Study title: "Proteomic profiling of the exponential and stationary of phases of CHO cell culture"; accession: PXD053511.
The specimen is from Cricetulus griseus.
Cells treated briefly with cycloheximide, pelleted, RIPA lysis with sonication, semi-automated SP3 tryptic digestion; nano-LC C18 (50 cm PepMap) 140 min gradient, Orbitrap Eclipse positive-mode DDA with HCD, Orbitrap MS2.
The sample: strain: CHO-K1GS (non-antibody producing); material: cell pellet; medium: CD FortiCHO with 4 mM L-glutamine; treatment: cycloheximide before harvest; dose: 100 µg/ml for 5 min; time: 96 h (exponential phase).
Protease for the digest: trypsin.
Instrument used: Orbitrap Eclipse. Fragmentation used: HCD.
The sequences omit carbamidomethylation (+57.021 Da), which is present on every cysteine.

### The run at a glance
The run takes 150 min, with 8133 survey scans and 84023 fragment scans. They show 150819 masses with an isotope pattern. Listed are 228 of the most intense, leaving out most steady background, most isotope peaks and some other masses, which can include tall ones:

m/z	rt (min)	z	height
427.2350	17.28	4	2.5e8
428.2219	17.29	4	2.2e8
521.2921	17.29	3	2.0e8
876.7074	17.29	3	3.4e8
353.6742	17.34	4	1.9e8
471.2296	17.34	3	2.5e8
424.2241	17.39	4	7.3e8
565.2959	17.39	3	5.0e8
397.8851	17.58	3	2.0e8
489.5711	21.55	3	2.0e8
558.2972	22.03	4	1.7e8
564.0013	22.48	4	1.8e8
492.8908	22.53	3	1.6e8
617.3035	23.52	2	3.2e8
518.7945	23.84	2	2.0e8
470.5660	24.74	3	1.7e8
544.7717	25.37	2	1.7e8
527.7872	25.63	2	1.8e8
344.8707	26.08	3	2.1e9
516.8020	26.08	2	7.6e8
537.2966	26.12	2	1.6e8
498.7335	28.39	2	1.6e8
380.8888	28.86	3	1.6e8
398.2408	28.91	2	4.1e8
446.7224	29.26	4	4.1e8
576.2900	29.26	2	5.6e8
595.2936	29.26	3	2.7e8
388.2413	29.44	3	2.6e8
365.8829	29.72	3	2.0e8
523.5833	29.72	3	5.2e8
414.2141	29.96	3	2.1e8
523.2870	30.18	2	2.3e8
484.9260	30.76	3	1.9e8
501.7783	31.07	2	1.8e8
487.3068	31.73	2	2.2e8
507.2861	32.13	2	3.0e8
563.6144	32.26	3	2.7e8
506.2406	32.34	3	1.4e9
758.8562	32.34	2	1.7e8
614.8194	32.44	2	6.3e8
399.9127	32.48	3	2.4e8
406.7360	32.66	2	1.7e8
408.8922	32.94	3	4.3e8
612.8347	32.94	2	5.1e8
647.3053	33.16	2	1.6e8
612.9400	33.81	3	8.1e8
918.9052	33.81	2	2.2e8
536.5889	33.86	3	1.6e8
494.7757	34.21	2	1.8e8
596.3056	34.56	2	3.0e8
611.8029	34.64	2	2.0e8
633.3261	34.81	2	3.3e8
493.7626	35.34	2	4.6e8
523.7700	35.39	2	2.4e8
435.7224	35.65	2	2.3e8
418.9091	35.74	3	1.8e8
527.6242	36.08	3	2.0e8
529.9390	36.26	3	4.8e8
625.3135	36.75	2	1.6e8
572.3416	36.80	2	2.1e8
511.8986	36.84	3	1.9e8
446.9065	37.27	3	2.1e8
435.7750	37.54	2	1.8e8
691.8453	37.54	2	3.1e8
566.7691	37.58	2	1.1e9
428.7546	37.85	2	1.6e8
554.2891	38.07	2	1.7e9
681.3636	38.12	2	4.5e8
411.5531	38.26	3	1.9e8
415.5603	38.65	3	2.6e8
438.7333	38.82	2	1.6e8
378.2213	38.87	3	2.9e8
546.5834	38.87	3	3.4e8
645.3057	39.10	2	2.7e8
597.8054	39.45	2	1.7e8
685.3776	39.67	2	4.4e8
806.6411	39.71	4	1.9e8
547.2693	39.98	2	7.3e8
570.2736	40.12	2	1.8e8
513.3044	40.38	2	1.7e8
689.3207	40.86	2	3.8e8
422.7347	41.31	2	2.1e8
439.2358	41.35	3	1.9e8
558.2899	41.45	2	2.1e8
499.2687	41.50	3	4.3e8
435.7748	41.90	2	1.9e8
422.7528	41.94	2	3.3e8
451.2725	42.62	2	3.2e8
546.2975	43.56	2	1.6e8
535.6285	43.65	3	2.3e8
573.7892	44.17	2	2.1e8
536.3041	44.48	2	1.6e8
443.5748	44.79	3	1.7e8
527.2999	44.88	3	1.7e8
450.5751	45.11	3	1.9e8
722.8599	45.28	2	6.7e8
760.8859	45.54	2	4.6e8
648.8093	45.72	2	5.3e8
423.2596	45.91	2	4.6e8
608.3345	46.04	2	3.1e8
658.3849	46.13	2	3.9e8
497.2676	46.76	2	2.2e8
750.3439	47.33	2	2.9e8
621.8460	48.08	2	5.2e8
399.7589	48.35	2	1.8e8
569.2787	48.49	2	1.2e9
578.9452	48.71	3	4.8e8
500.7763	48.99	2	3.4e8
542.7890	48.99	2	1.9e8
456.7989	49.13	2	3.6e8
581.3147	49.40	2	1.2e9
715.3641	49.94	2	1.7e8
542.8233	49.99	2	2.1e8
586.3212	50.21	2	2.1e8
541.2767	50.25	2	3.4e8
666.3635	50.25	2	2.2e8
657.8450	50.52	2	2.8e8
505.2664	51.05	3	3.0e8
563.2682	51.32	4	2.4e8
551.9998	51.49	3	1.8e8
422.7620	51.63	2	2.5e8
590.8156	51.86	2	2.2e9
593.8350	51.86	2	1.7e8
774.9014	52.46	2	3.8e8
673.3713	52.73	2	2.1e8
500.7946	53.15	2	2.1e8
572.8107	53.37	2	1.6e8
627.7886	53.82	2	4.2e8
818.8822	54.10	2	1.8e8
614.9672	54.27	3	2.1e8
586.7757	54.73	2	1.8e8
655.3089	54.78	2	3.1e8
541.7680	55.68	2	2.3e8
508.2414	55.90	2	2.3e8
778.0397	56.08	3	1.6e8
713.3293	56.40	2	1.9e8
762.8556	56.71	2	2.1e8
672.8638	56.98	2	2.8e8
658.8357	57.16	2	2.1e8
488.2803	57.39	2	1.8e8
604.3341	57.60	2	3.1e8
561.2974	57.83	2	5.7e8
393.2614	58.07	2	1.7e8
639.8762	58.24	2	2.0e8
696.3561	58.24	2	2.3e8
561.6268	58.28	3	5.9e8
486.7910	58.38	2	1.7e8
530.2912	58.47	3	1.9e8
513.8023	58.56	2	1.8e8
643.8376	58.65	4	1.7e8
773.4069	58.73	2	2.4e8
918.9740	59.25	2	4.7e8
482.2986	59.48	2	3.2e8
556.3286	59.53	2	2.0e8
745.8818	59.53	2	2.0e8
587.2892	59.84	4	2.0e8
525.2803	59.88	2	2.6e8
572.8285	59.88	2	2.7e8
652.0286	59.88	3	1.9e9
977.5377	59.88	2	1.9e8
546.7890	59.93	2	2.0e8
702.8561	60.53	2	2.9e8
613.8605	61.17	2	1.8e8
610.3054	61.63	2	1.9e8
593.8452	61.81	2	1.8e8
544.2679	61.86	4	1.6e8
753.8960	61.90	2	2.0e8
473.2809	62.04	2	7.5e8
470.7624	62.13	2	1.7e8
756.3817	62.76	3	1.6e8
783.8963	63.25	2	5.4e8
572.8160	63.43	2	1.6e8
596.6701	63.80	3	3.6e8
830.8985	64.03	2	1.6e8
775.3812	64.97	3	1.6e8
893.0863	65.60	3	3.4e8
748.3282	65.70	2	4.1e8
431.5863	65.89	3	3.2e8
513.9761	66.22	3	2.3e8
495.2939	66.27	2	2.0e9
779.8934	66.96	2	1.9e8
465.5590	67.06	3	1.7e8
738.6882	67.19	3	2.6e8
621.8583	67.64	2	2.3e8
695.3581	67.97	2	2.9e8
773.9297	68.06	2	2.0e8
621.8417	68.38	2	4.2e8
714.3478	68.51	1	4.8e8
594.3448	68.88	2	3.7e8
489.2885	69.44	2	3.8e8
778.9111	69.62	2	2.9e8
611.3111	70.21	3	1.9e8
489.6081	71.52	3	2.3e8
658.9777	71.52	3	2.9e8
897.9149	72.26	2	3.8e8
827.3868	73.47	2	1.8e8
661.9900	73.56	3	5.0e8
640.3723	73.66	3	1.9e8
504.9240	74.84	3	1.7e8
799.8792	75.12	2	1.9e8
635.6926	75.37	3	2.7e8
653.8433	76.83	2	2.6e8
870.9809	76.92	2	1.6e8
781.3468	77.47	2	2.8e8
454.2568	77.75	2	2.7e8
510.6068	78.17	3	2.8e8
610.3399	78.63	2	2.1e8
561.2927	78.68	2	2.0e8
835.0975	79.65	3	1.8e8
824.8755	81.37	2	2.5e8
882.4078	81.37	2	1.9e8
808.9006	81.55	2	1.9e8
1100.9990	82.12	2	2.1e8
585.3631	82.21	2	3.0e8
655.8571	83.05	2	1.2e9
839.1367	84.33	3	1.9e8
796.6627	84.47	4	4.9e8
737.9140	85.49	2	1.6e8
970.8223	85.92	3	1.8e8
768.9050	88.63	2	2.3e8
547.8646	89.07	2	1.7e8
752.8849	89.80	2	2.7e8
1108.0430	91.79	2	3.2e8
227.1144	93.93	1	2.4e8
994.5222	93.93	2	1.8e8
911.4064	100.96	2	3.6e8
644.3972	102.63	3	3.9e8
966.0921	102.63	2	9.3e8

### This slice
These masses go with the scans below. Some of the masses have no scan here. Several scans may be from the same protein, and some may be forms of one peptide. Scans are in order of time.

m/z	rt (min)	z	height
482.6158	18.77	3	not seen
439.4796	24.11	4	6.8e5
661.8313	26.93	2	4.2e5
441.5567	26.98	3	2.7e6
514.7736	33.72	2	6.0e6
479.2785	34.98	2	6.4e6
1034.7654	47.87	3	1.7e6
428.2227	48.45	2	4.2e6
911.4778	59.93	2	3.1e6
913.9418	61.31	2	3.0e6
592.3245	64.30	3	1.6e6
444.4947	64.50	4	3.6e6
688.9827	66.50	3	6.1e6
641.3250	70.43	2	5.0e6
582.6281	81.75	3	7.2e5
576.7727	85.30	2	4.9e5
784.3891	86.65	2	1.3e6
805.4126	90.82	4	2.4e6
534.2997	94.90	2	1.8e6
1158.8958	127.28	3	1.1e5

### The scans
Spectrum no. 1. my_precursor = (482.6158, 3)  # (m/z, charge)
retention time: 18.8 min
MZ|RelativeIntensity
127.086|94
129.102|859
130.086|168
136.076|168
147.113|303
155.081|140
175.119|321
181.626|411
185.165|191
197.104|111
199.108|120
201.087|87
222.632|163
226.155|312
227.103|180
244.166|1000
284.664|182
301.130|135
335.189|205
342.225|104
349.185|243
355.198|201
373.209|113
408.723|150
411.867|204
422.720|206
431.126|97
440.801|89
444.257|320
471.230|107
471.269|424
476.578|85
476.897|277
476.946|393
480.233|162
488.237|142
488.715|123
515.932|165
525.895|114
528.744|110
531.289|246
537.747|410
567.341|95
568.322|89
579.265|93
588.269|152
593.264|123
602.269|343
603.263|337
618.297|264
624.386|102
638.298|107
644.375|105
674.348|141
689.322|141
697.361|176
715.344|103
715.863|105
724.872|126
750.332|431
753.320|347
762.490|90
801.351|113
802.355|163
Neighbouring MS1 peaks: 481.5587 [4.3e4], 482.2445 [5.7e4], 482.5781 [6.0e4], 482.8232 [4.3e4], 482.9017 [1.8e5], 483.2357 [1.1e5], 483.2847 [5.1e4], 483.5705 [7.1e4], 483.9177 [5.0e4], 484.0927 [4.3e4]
Plausible peptides: unassigned
A peptide near this m/z would explain some peaks: GRKEPEFDDEPK [z=3] - y1 (147.113) | y2 (244.166) | b3 (342.225) | y3 (373.209) | b4 (471.269) | y4 (488.237) | b5 (568.322) | y5 (603.263) | b6 (697.361) | y6 (750.332)

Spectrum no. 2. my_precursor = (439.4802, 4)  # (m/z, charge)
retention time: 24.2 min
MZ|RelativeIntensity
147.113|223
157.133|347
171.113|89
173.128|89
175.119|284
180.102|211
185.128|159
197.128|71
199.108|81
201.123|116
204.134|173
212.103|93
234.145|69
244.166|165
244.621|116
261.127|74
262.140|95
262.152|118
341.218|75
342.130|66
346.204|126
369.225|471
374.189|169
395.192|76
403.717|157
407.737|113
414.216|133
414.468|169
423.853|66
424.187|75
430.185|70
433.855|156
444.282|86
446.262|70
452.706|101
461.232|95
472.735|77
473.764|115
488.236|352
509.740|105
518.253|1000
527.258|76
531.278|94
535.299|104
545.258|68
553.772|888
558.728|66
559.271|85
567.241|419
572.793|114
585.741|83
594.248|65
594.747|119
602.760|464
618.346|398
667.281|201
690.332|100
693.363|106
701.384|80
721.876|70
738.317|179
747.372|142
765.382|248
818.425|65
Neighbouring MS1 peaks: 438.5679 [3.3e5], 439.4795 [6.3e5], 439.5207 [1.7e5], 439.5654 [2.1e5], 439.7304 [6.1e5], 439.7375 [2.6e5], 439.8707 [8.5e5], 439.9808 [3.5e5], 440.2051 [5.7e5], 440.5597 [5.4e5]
Plausible peptides:
1) TPNGPNLDKKEDLEGK 90%
Fragment matches: y1 (147.113) | a2 (171.113) | b2 (199.108) | y2 (204.134) | y15^4 (414.216) | y15^4 iso1 (414.468) | y4 (446.262) | y8^2 (473.764) | y9^2 (531.278) | y6 (690.332) | y12^2 (693.363) | y13^2 (721.876) | y7 (818.425)

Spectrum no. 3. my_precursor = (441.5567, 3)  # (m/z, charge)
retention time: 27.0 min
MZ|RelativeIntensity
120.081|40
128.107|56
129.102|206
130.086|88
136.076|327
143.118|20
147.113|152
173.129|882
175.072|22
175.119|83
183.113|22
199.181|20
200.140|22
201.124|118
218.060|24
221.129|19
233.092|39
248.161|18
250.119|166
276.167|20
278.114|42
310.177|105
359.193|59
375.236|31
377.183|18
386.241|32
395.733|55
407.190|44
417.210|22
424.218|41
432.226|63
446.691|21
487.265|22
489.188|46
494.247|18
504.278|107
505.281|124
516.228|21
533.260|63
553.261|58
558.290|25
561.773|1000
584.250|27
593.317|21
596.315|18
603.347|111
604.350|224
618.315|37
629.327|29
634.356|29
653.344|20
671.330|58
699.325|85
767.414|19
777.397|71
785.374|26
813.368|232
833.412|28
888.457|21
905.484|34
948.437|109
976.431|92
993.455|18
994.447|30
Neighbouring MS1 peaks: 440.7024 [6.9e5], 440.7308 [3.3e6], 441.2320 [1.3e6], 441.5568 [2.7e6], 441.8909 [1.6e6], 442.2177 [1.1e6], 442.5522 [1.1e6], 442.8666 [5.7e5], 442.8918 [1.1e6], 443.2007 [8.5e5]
Plausible peptides:
1) SIGCDRPINYK 99%
Fragment matches: y1-H2O (129.102) | y1-NH3 (130.086) | Imm-Y (136.076) | y1 (147.113) | a2 (173.129) | b2-H2O (183.113) | b2 (201.124) | internal-GC (218.060) | y2 (310.177) | y6^2 (395.733) | y3-NH3 (407.190) | y3 (424.218) | internal-GCDR (489.188) | y8^2 (533.260) | y9-NH3^2 (553.261) | y9^2 (561.773) | y10^2 (618.315) | y5 (634.356) | y7-NH3 (888.457) | y7 (905.484)
Looks chimeric with: NYVEVTR [z=2] - y1 (175.119) | y2 (276.167) | b2 (278.114) | y3 (375.236) | b3 (377.183) | y4 (504.278) | y5 (603.347)

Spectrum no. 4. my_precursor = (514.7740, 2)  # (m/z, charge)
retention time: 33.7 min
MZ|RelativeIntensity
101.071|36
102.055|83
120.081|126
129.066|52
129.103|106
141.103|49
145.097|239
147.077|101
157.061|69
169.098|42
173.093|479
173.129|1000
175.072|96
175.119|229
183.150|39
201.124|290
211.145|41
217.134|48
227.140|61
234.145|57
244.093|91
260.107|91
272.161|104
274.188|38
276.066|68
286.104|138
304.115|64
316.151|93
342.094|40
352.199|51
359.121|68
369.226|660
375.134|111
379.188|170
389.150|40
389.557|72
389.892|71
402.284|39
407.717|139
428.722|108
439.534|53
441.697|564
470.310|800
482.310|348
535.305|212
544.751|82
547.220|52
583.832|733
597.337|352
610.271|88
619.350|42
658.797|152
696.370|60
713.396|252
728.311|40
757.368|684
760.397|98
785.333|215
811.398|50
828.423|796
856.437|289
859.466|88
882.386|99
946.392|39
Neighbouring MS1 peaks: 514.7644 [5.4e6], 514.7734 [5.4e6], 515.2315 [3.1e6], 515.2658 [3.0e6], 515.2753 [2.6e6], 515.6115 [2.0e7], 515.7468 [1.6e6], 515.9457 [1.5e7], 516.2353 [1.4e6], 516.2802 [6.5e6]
Plausible peptides:
1) SLDQDPVVR 99%
Fragment matches: Imm-Q (101.071) | a2 (173.129) | y1 (175.119) | b2 (201.124) | y2 (274.188) | b3 (316.151) | internal-DQD (359.121) | y4 (470.310) | y6-NH3 (696.370) | y6 (713.396) | y7-NH3 (811.398) | y7 (828.423)

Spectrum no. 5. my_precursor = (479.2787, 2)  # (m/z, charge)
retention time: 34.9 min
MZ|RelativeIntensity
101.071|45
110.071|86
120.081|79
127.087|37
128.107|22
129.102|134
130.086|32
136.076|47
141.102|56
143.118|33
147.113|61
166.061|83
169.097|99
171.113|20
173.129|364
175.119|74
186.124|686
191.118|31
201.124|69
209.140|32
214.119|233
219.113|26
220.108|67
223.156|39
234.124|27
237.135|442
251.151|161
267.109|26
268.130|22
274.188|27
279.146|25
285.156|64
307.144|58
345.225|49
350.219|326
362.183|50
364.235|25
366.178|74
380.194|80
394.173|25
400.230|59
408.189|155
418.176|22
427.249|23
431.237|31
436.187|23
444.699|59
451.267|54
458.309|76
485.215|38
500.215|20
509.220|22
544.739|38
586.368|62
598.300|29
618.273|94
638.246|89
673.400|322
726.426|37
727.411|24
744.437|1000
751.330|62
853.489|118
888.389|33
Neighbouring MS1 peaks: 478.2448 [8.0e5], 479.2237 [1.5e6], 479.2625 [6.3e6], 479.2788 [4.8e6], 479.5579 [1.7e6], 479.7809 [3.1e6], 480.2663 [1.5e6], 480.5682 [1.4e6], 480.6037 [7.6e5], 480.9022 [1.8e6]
Plausible peptides:
1) NVASQLAVR 99%
Fragment matches: Imm-Q (101.071) | internal-VA-CO (143.118) | internal-VA (171.113) | y1 (175.119) | a2 (186.124) | b2 (214.119) | b3-NH3 (268.130) | y2 (274.188) | b3 (285.156) | y3 (345.225) | y4 (458.309) | y5 (586.368) | y6 (673.400) | y7-H2O (726.426) | y7-NH3 (727.411) | y7 (744.437)

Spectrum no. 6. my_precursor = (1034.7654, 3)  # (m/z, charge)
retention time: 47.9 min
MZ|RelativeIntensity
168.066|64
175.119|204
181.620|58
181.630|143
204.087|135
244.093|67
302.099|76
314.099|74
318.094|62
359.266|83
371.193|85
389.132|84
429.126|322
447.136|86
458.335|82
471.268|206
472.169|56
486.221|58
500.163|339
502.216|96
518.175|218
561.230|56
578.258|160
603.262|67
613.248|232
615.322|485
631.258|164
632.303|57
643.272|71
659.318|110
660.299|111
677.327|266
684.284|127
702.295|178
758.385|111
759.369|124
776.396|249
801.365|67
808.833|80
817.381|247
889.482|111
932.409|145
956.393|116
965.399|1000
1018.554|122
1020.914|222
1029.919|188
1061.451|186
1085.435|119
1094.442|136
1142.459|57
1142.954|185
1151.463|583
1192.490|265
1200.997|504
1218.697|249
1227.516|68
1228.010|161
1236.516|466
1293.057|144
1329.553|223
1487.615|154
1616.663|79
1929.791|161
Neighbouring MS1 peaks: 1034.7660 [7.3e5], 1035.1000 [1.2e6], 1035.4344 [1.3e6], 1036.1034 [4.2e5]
Plausible peptides:
1) ESDDALAVNEEPSEEGTHMEDSDGSPAQR 99%
Fragment matches: y1 (175.119) | internal-NE (244.093) | internal-DDA (302.099) | b3-H2O (314.099) | internal-SDD (318.094) | internal-DALA (371.193) | internal-SDDA (389.132) | b4-H2O (429.126) | b4 (447.136) | y4 (471.268) | b5-H2O (500.163) | b5 (518.175) | a6 (603.262) | b6-H2O (613.248) | y6 (615.322) | b6 (631.258) | b7-H2O (684.284) | b7 (702.295) | b8 (801.365) | y15^2 (808.833) | y8 (817.381) | y9 (932.409) | y18-H2O^2 (956.393) | y18^2 (965.399) | y19-H2O^2 (1020.914) | y19^2 (1029.919) | y10 (1061.451) | y20-H2O^2 (1085.435) | y20^2 (1094.442) | y21-H2O^2 (1142.459) | y21-NH3^2 (1142.954) | y21^2 (1151.463) | y11 (1192.490) | y22^2 (1200.997) | y23-H2O^2 (1227.516) | y23-NH3^2 (1228.010) | y23^2 (1236.516) | y24^2 (1293.057) | y12 (1329.553) | y14 (1487.615) | y15 (1616.663) | y18 (1929.791)

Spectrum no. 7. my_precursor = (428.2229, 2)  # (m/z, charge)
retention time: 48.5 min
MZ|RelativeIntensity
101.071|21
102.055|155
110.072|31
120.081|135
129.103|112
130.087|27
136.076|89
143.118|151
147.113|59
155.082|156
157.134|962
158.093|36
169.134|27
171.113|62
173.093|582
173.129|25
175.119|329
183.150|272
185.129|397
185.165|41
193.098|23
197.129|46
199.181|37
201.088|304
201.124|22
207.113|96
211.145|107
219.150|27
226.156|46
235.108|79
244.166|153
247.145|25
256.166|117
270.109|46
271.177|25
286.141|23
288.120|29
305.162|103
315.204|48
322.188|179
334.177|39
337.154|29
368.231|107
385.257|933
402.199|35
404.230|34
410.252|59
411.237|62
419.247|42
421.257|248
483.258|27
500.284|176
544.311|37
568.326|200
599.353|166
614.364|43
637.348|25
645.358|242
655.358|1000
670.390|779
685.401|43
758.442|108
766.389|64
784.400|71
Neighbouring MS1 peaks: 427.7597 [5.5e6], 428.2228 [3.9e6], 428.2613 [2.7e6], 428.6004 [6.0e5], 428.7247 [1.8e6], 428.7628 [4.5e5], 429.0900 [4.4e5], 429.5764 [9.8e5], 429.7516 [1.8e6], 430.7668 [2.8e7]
Plausible peptides:
1) AESFVFR 99%
Fragment matches: Imm-E (102.055) | Imm-F (120.081) | y1-NH3 (158.093) | a2 (173.093) | y1 (175.119) | b2 (201.088) | b3-H2O (270.109) | b3 (288.120) | y2-NH3 (305.162) | y2 (322.188) | internal-SFV (334.177) | y3-NH3 (404.230) | y3 (421.257) | y4 (568.326) | y5-H2O (637.348) | y5 (655.358) | y6-H2O (766.389) | y6 (784.400)
Looks chimeric with: AIAVDPLR [z=2] - b2 (185.129) | b3 (256.166) | y3 (385.257) | y4 (500.284) | y5 (599.353) | y6 (670.390)

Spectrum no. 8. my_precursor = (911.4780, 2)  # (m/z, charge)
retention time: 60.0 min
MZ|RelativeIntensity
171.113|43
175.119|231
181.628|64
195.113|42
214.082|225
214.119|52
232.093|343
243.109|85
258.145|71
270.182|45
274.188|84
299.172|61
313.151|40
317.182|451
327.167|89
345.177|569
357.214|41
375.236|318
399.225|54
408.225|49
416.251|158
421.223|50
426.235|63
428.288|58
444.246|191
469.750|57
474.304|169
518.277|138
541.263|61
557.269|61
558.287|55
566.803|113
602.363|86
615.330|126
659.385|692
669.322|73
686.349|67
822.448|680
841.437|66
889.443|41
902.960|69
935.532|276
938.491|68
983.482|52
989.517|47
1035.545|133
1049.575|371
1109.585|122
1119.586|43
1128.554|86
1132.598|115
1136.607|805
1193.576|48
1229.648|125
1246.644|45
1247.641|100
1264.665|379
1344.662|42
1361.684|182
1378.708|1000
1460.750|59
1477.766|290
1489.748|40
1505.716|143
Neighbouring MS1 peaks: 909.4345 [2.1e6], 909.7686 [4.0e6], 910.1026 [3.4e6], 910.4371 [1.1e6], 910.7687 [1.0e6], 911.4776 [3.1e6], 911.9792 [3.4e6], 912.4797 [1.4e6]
Plausible peptides:
1) SSGLVNQSNLYGQVTVR 99%
Fragment matches: internal-GL (171.113) | y1 (175.119) | b3-H2O (214.082) | internal-VN (214.119) | b3 (232.093) | internal-NQ (243.109) | internal-SGL (258.145) | internal-GLV (270.182) | y2 (274.188) | a4 (317.182) | b4-H2O (327.167) | b4 (345.177) | internal-SGLV (357.214) | y3 (375.236) | a5 (416.251) | b5-H2O (426.235) | b5 (444.246) | y4 (474.304) | b6-NH3 (541.263) | b6 (558.287) | y5 (602.363) | y6 (659.385) | b7-NH3 (669.322) | b7 (686.349) | y7 (822.448) | p-NH3^2 (902.960) | y8 (935.532) | b10-NH3 (983.482) | y9 (1049.575) | y10-NH3 (1119.586) | y10 (1136.607) | y11-H2O (1246.644) | y11-NH3 (1247.641) | y11 (1264.665) | y12-NH3 (1361.684) | y12 (1378.708) | y13-NH3 (1460.750) | y13 (1477.766)

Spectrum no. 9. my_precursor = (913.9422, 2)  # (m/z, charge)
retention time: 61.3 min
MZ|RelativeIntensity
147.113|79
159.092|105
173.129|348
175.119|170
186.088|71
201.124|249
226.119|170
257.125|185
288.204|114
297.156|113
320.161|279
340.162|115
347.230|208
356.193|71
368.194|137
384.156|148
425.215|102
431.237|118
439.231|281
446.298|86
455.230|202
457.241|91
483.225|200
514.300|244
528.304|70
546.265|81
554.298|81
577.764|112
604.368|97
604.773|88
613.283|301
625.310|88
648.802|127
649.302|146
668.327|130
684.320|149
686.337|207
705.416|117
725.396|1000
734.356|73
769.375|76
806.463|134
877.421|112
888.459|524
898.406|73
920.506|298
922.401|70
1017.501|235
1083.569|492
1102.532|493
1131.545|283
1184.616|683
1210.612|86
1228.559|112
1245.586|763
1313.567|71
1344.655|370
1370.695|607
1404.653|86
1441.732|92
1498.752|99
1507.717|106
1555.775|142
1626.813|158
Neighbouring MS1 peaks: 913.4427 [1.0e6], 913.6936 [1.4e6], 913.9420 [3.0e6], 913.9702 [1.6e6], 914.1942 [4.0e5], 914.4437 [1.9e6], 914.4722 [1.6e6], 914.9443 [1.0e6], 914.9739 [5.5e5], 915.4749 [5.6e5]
Plausible peptides:
1) VGYYVNNEYPNPELR 99%
Fragment matches: y1 (175.119) | y2 (288.204) | b3 (320.161) | internal-GYY (384.156) | a4 (455.230) | b4 (483.225) | y4 (514.300) | y6 (725.396) | y7 (888.459) | b8-NH3 (922.401) | y8 (1017.501) | y9 (1131.545) | y10-NH3 (1228.559) | y10 (1245.586) | y11 (1344.655) | y12 (1507.717)
Looks chimeric with: TVAGGAWTYNTTSAVTVK [z=2] - y1 (147.113) | b2 (201.124) | y3 (347.230) | y4 (446.298) | b6 (457.241) | y6 (604.368) | y7 (705.416) | y8 (806.463) | y9 (920.506) | y10 (1083.569) | y11 (1184.616) | y12 (1370.695) | y13 (1441.732) | y14 (1498.752) | y15 (1555.775) | y16 (1626.813)

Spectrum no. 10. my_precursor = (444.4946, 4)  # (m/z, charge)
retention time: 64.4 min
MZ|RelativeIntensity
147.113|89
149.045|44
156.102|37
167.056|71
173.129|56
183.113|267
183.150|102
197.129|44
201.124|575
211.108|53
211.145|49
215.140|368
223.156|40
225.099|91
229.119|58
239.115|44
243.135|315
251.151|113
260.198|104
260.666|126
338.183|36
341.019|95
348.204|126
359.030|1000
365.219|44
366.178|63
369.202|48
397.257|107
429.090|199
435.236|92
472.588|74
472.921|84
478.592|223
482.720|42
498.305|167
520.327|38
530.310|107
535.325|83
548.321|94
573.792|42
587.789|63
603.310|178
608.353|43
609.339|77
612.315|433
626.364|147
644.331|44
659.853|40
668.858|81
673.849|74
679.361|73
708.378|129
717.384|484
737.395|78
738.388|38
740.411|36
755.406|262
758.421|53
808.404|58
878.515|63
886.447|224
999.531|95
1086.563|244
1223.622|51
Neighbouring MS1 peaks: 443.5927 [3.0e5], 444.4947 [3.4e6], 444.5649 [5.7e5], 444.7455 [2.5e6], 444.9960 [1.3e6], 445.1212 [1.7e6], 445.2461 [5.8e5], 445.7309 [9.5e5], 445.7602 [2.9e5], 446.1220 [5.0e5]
Plausible peptides:
1) IEVPLHSLMEQTHLK 99%
Fragment matches: y1 (147.113) | internal-SL-CO (173.129) | internal-SL-H2O (183.113) | internal-PL-CO (183.150) | internal-VP (197.129) | internal-SL (201.124) | internal-EV-H2O (211.108) | internal-PL (211.145) | a2 (215.140) | internal-LH-CO (223.156) | internal-HS (225.099) | internal-EV (229.119) | internal-TH (239.115) | b2 (243.135) | internal-LH (251.151) | y2 (260.198) | internal-LHS (338.183) | internal-PLH (348.204) | y6-H2O^2 (369.202) | y3 (397.257) | internal-PLHS (435.236) | y12^3 (478.592) | y4 (498.305) | internal-PLHSL (548.321) | y10-H2O^2 (603.310) | y5-H2O (608.353) | y5-NH3 (609.339) | y10^2 (612.315) | y5 (626.364) | y11-H2O^2 (659.853) | y11^2 (668.858) | internal-PLHSLM (679.361) | y12-H2O^2 (708.378) | y12^2 (717.384) | y6-H2O (737.395) | y6 (755.406) | b7-H2O (758.421) | y7 (886.447) | y8 (999.531) | y9 (1086.563) | y10 (1223.622)

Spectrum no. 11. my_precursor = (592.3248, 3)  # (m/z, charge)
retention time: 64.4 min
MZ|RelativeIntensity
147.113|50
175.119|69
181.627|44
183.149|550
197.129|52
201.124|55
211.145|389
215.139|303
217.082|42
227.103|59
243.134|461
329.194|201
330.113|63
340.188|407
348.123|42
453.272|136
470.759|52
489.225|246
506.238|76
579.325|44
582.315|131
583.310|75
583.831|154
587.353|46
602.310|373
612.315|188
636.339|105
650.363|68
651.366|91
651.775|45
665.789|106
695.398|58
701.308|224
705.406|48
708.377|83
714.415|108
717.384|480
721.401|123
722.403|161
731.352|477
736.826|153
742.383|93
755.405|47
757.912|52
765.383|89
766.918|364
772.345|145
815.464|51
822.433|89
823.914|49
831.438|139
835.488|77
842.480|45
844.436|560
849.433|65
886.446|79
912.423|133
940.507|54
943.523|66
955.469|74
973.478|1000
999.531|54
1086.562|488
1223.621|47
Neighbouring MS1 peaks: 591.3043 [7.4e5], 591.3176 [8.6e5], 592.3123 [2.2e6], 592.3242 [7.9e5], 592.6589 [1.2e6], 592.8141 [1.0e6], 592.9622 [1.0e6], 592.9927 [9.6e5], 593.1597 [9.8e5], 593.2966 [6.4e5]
Same neutral mass as scan 10, at another charge and at about the same time. The peaks in common include that scan's y1, y6, y7, y8, y9, y10, y10^2 and y12^2.
Plausible peptides:
1) IEVPLHSLMEQTHLK 99%
Fragment matches: y1 (147.113) | a2 (215.139) | b2 (243.134) | y10^2 (612.315) | y12-H2O^2 (708.377) | y12^2 (717.384) | y6 (755.405) | y13-H2O^2 (757.912) | y13^2 (766.918) | y14-H2O^2 (822.433) | y14^2 (831.438) | y7 (886.446) | y8 (999.531) | y9 (1086.562) | y10 (1223.621)
Looks chimeric with: PLELELCPGR [z=2] - y1 (175.119) | b2 (211.145) | y3 (329.194) | b3 (340.188) | b4 (453.272) | y4 (489.225) | b5 (582.315) | y5 (602.310) | b6 (695.398) | y6 (731.352) | y7 (844.436) | y8 (973.478)

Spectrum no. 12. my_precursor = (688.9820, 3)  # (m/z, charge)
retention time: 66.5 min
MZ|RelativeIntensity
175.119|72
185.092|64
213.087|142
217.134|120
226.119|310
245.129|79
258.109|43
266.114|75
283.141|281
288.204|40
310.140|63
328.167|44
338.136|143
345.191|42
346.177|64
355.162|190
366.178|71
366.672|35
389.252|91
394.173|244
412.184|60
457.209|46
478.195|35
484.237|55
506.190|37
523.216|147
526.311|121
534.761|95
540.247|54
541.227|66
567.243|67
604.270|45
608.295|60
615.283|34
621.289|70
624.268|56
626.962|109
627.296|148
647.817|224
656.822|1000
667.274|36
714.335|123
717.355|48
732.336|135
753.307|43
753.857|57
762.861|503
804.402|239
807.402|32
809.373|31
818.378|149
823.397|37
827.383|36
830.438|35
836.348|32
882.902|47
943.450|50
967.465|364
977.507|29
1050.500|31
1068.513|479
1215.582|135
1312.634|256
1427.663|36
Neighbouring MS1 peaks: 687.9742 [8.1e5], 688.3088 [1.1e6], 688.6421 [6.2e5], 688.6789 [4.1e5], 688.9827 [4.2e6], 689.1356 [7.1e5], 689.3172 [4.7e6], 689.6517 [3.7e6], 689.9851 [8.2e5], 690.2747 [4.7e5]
Plausible peptides:
1) EGPQEPDPFTYDYHTLR 99%
Fragment matches: y1 (175.119) | internal-PD-CO (185.092) | internal-PD (213.087) | internal-PF-CO (217.134) | internal-PQ (226.119) | internal-PF (245.129) | internal-QE (258.109) | b3-H2O (266.114) | internal-GPQ (283.141) | y2 (288.204) | internal-PDP (310.140) | internal-PFT-H2O (328.167) | y5^2 (345.191) | internal-PFT (346.177) | internal-PQE (355.162) | y3 (389.252) | b4-H2O (394.173) | b4 (412.184) | internal-PDPF (457.209) | y7^2 (484.237) | b5-H2O (523.216) | y4 (526.311) | y8^2 (534.761) | b5 (541.227) | internal-PQEPD (567.243) | y9^2 (608.295) | internal-PFTYD (624.268) | y15^3 (626.962) | y15^3 iso1 (627.296) | y10-H2O^2 (647.817) | y10^2 (656.822) | y11^2 (714.335) | b7 (753.307) | y12-H2O^2 (753.857) | y12^2 (762.861) | y6 (804.402) | y13-H2O^2 (818.378) | y13^2 (827.383) | y14-NH3^2 (882.902) | y7 (967.465) | y8-H2O (1050.500) | y8 (1068.513) | y9 (1215.582) | y10 (1312.634) | y11 (1427.663)

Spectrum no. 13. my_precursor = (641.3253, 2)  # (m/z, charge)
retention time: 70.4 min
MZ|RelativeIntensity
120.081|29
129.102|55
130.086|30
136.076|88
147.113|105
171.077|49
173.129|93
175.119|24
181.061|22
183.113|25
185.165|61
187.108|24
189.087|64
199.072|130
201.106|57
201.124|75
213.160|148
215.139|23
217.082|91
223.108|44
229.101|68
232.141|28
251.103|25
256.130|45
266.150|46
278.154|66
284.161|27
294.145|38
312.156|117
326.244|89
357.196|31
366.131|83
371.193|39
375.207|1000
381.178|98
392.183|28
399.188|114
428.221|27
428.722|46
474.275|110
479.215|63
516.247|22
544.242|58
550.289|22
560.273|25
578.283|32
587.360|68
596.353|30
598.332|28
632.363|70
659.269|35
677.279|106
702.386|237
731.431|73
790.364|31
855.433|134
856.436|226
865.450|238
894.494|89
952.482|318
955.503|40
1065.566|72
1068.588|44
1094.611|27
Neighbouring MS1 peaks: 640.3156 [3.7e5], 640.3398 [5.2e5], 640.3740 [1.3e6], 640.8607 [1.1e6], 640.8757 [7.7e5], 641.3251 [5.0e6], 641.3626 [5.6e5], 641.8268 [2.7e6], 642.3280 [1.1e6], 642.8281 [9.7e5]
Plausible peptides:
1) ESLSYDLVPMK 99%
Fragment matches: y1-H2O (129.102) | y1-NH3 (130.086) | Imm-Y (136.076) | y1 (147.113) | internal-SL-CO (173.129) | internal-SL-H2O (183.113) | internal-LV-CO (185.165) | a2 (189.087) | b2-H2O (199.072) | internal-PM-CO (201.106) | internal-SL (201.124) | internal-LV (213.160) | b2 (217.082) | internal-SY-CO (223.108) | internal-PM (229.101) | internal-SY (251.103) | y2 (278.154) | b3-H2O (312.156) | y3-H2O (357.196) | internal-SYD (366.131) | y3 (375.207) | internal-YDL (392.183) | b4-H2O (399.188) | y4 (474.275) | internal-LSYD (479.215) | y5 (587.360) | b6-H2O (677.279) | y6 (702.386) | b7-H2O (790.364) | y7 (865.450) | y8 (952.482) | y9 (1065.566)
Looks chimeric with: VSSLYVGSDLLK [z=2] - b2 (187.108) | b5 (550.289) | y6 (632.363) | y7 (731.431) | y8 (894.494) | y10 (1094.611)

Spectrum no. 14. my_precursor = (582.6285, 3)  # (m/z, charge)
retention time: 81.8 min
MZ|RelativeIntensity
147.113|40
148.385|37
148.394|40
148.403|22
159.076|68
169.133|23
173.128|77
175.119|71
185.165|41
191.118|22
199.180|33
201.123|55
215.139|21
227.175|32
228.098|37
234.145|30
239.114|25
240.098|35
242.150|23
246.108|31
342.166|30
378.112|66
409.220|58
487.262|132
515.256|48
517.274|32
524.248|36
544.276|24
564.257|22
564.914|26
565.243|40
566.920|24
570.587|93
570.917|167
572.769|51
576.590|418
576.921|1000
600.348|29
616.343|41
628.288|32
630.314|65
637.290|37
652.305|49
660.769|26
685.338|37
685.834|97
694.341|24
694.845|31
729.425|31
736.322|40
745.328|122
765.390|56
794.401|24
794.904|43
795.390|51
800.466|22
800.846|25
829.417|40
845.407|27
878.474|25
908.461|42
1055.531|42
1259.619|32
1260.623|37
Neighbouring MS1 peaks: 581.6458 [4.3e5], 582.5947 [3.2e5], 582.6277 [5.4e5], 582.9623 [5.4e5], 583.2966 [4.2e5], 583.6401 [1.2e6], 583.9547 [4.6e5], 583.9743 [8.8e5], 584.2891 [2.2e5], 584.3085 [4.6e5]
Plausible peptides:
1) SASLQGFFLNHYFSK 99%
Fragment matches: y1 (147.113) | b2 (159.076) | b3-H2O (228.098) | y2 (234.145) | b3 (246.108) | b6 (544.276) | y10^2 (630.314) | y11-H2O^2 (685.338) | y11-NH3^2 (685.834) | y11^2 (694.341) | y11^2 iso1 (694.845) | y13^2 (794.401) | y13^2 iso1 (794.904) | y7 (908.461) | y8 (1055.531) | y10 (1259.619) | y10 iso1 (1260.623)

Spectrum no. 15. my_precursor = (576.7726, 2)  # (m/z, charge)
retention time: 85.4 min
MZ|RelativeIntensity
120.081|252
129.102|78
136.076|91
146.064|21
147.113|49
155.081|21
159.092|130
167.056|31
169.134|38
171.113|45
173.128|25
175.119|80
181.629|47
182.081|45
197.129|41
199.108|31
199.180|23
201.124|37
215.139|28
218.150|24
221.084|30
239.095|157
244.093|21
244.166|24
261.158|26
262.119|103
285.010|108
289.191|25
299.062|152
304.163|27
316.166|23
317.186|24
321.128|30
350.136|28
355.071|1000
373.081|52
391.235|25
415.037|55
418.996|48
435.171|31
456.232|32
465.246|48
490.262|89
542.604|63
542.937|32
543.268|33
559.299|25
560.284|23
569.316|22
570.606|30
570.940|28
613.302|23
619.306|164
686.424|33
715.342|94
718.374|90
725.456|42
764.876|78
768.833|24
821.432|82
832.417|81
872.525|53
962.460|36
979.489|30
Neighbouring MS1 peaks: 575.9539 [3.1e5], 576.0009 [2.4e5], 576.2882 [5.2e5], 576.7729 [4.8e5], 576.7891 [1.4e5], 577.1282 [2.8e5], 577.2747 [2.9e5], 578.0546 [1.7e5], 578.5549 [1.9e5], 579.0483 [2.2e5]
Plausible peptides:
1) (+42.01)-MFNVESVER 99%
Fragment matches: Imm-F (120.081) | a1 (146.064) | y1 (175.119) | y2 (304.163) | b2 (321.128) | b3 (435.171) | y4 (490.262) | y5 (619.306) | y6 (718.374) | y7 (832.417) | y8-NH3 (962.460) | y8 (979.489)

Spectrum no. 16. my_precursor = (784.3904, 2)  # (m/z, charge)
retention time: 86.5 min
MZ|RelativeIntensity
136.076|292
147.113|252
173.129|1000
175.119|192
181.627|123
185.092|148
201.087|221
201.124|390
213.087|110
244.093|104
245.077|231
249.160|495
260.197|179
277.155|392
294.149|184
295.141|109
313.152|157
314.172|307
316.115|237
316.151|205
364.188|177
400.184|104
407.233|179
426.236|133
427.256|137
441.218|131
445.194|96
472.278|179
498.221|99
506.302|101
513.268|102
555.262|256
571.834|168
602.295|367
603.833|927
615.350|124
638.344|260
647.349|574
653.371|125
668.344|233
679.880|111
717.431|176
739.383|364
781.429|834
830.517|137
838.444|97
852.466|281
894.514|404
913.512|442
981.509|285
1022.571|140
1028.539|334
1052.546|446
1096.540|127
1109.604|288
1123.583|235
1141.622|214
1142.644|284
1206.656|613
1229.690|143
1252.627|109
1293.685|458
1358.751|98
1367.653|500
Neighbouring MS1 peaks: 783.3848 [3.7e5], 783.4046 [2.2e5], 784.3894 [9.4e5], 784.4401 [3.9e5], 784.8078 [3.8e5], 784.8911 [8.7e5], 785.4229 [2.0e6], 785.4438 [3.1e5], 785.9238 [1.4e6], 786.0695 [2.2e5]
Plausible peptides:
1) TVDEAAELALNYMK 99%
Fragment matches: Imm-Y (136.076) | y1 (147.113) | a2 (173.129) | b2 (201.124) | internal-AEL (314.172) | internal-DEA (316.115) | b3 (316.151) | internal-ELAL (427.256) | y3 (441.218) | b4 (445.194) | b5-H2O (498.221) | y4 (555.262) | y5 (668.344) | y6 (739.383) | y7 (852.466) | y8 (981.509) | y9 (1052.546) | y10 (1123.583) | y11 (1252.627) | y12 (1367.653)

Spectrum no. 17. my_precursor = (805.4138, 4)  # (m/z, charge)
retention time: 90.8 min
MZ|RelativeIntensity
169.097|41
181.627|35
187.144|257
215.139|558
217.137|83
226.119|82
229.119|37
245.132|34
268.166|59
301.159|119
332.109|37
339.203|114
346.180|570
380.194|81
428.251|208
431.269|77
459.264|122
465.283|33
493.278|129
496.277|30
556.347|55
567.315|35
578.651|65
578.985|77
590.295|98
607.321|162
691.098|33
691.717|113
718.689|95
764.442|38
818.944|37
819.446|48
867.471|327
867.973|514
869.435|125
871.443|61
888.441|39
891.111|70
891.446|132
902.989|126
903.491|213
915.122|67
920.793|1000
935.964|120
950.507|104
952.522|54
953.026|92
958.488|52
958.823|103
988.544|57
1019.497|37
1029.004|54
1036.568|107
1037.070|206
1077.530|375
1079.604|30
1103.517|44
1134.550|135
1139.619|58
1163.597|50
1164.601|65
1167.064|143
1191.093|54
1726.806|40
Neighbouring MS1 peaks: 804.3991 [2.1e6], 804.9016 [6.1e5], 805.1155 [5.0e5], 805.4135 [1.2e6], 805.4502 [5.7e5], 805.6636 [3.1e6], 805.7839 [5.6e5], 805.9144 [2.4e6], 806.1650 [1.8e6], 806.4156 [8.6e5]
Plausible peptides:
1) TLMIPGPQLNPWEEYEEIKGEAHKPQLA 99%
Fragment matches: a2 (187.144) | b2 (215.139) | internal-LM-CO (217.137) | internal-PQ (226.119) | internal-LM (245.132) | internal-IPG (268.166) | internal-PQL (339.203) | b3 (346.180) | internal-PGPQ (380.194) | y4 (428.251) | a4 (431.269) | b4 (459.264) | internal-PGPQL (493.278) | y5 (556.347) | internal-PGPQLN (607.321) | y18^3 (718.689) | y7 (764.442) | y22^3 (869.435) | y15^2 (871.443) | b23^3 (888.441) | y24^3 (920.793) | y16^2 (935.964) | y9 (950.507) | y25^3 (958.488) | y25^3 iso1 (958.823) | y17^2 (1029.004) | y18^2 (1077.530) | y19^2 (1134.550) | y20^2 (1191.093)

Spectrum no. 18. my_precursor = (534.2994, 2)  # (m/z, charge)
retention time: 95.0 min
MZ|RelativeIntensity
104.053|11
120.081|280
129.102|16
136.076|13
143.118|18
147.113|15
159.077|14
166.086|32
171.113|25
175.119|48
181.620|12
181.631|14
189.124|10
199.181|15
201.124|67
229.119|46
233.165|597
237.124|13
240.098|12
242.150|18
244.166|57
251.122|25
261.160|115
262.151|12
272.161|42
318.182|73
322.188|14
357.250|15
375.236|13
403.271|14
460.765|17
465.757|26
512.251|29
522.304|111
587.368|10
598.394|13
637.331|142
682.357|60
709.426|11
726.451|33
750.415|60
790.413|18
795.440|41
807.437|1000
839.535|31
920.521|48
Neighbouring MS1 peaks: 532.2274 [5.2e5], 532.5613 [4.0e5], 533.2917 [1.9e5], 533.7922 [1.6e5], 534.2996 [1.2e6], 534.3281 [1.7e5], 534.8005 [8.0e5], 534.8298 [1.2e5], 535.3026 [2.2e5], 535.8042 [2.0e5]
Plausible peptides:
1) FIGLDSIFR 99%
Fragment matches: Imm-F (120.081) | internal-IG-CO (143.118) | internal-IG (171.113) | y1 (175.119) | internal-SI (201.124) | a2 (233.165) | b2 (261.160) | b3 (318.182) | y2 (322.188) | y8^2 (460.765) | y4 (522.304) | y5 (637.331) | y6 (750.415) | y7-NH3 (790.413) | y7 (807.437) | y8 (920.521)
Looks chimeric with: DLLQQLLPK [z=2] - y1 (147.113) | b2 (229.119) | y2 (244.166) | y3 (357.250) | y5 (598.394) | y6 (726.451) | y7 (839.535)

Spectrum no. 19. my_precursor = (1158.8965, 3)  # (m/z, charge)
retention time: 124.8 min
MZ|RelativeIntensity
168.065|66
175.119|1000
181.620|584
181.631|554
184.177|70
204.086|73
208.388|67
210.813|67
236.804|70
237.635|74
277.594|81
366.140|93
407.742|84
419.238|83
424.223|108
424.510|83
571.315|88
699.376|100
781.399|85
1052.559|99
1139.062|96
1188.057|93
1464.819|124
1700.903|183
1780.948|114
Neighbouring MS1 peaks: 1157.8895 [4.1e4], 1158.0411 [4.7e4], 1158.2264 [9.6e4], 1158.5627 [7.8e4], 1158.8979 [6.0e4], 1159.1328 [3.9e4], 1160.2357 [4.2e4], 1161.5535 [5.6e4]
Plausible peptides: unidentified

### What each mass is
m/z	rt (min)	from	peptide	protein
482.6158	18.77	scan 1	no label	-
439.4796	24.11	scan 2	TPNGPNLDKKEDLEGK	HSPH1
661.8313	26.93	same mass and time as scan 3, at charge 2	SIGCDRPINYK	Ptgr3
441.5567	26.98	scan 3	SIGCDRPINYK	Ptgr3
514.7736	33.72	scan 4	SLDQDPVVR	HSPH1
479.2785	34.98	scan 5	NVASQLAVR	Mrpl45
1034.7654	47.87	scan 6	ESDDALAVNEEPSEEGTHMEDSDGSPAQR	Ppp4r2
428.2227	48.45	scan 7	AESFVFR	Mtap
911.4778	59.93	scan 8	SSGLVNQSNLYGQVTVR	Mrpl45
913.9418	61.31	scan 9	VGYYVNNEYPNPELR	Asf1b
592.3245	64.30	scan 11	IEVPLHSLMEQTHLK	HSPH1
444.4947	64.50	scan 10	IEVPLHSLMEQTHLK	HSPH1
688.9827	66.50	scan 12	EGPQEPDPFTYDYHTLR	FXYD domain-containing ion transport regulator (A0A9J7JZX3)
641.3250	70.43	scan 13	ESLSYDLVPMK	HSPH1
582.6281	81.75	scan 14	SASLQGFFLNHYFSK	Ptgr3
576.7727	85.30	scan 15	(+42.01)-MFNVESVER	Protein Hook homolog 3 (A0A8C2LUY1)
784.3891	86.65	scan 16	TVDEAAELALNYMK	Asrgl1
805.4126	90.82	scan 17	TLMIPGPQLNPWEEYEEIKGEAHKPQLA	Mrpl45
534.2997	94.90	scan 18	FIGLDSIFR	Ptgr3
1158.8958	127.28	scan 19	no label	-

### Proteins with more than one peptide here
- Scans 2, 4, 10, 11 and 13: 4 peptides of Heat shock protein 105 kDa (HSPH1, Q60446). These scans cover residues 85-95, 317-331, 774-782 and 816-831 of its 858 residues.
- Scans 3, 14 and 18: 3 peptides of 15-oxoprostaglandin 13-reductase (Ptgr3, A0A8C2N5X5). These scans cover residues 215-225, 297-311 and 343-351 of its 377 residues.
- Scans 5, 8 and 17: 3 peptides of Large ribosomal subunit protein mL45 (Mrpl45, A0A8C2L6W2). These scans cover residues 115-123, 199-215 and 279-306 of its 306 residues.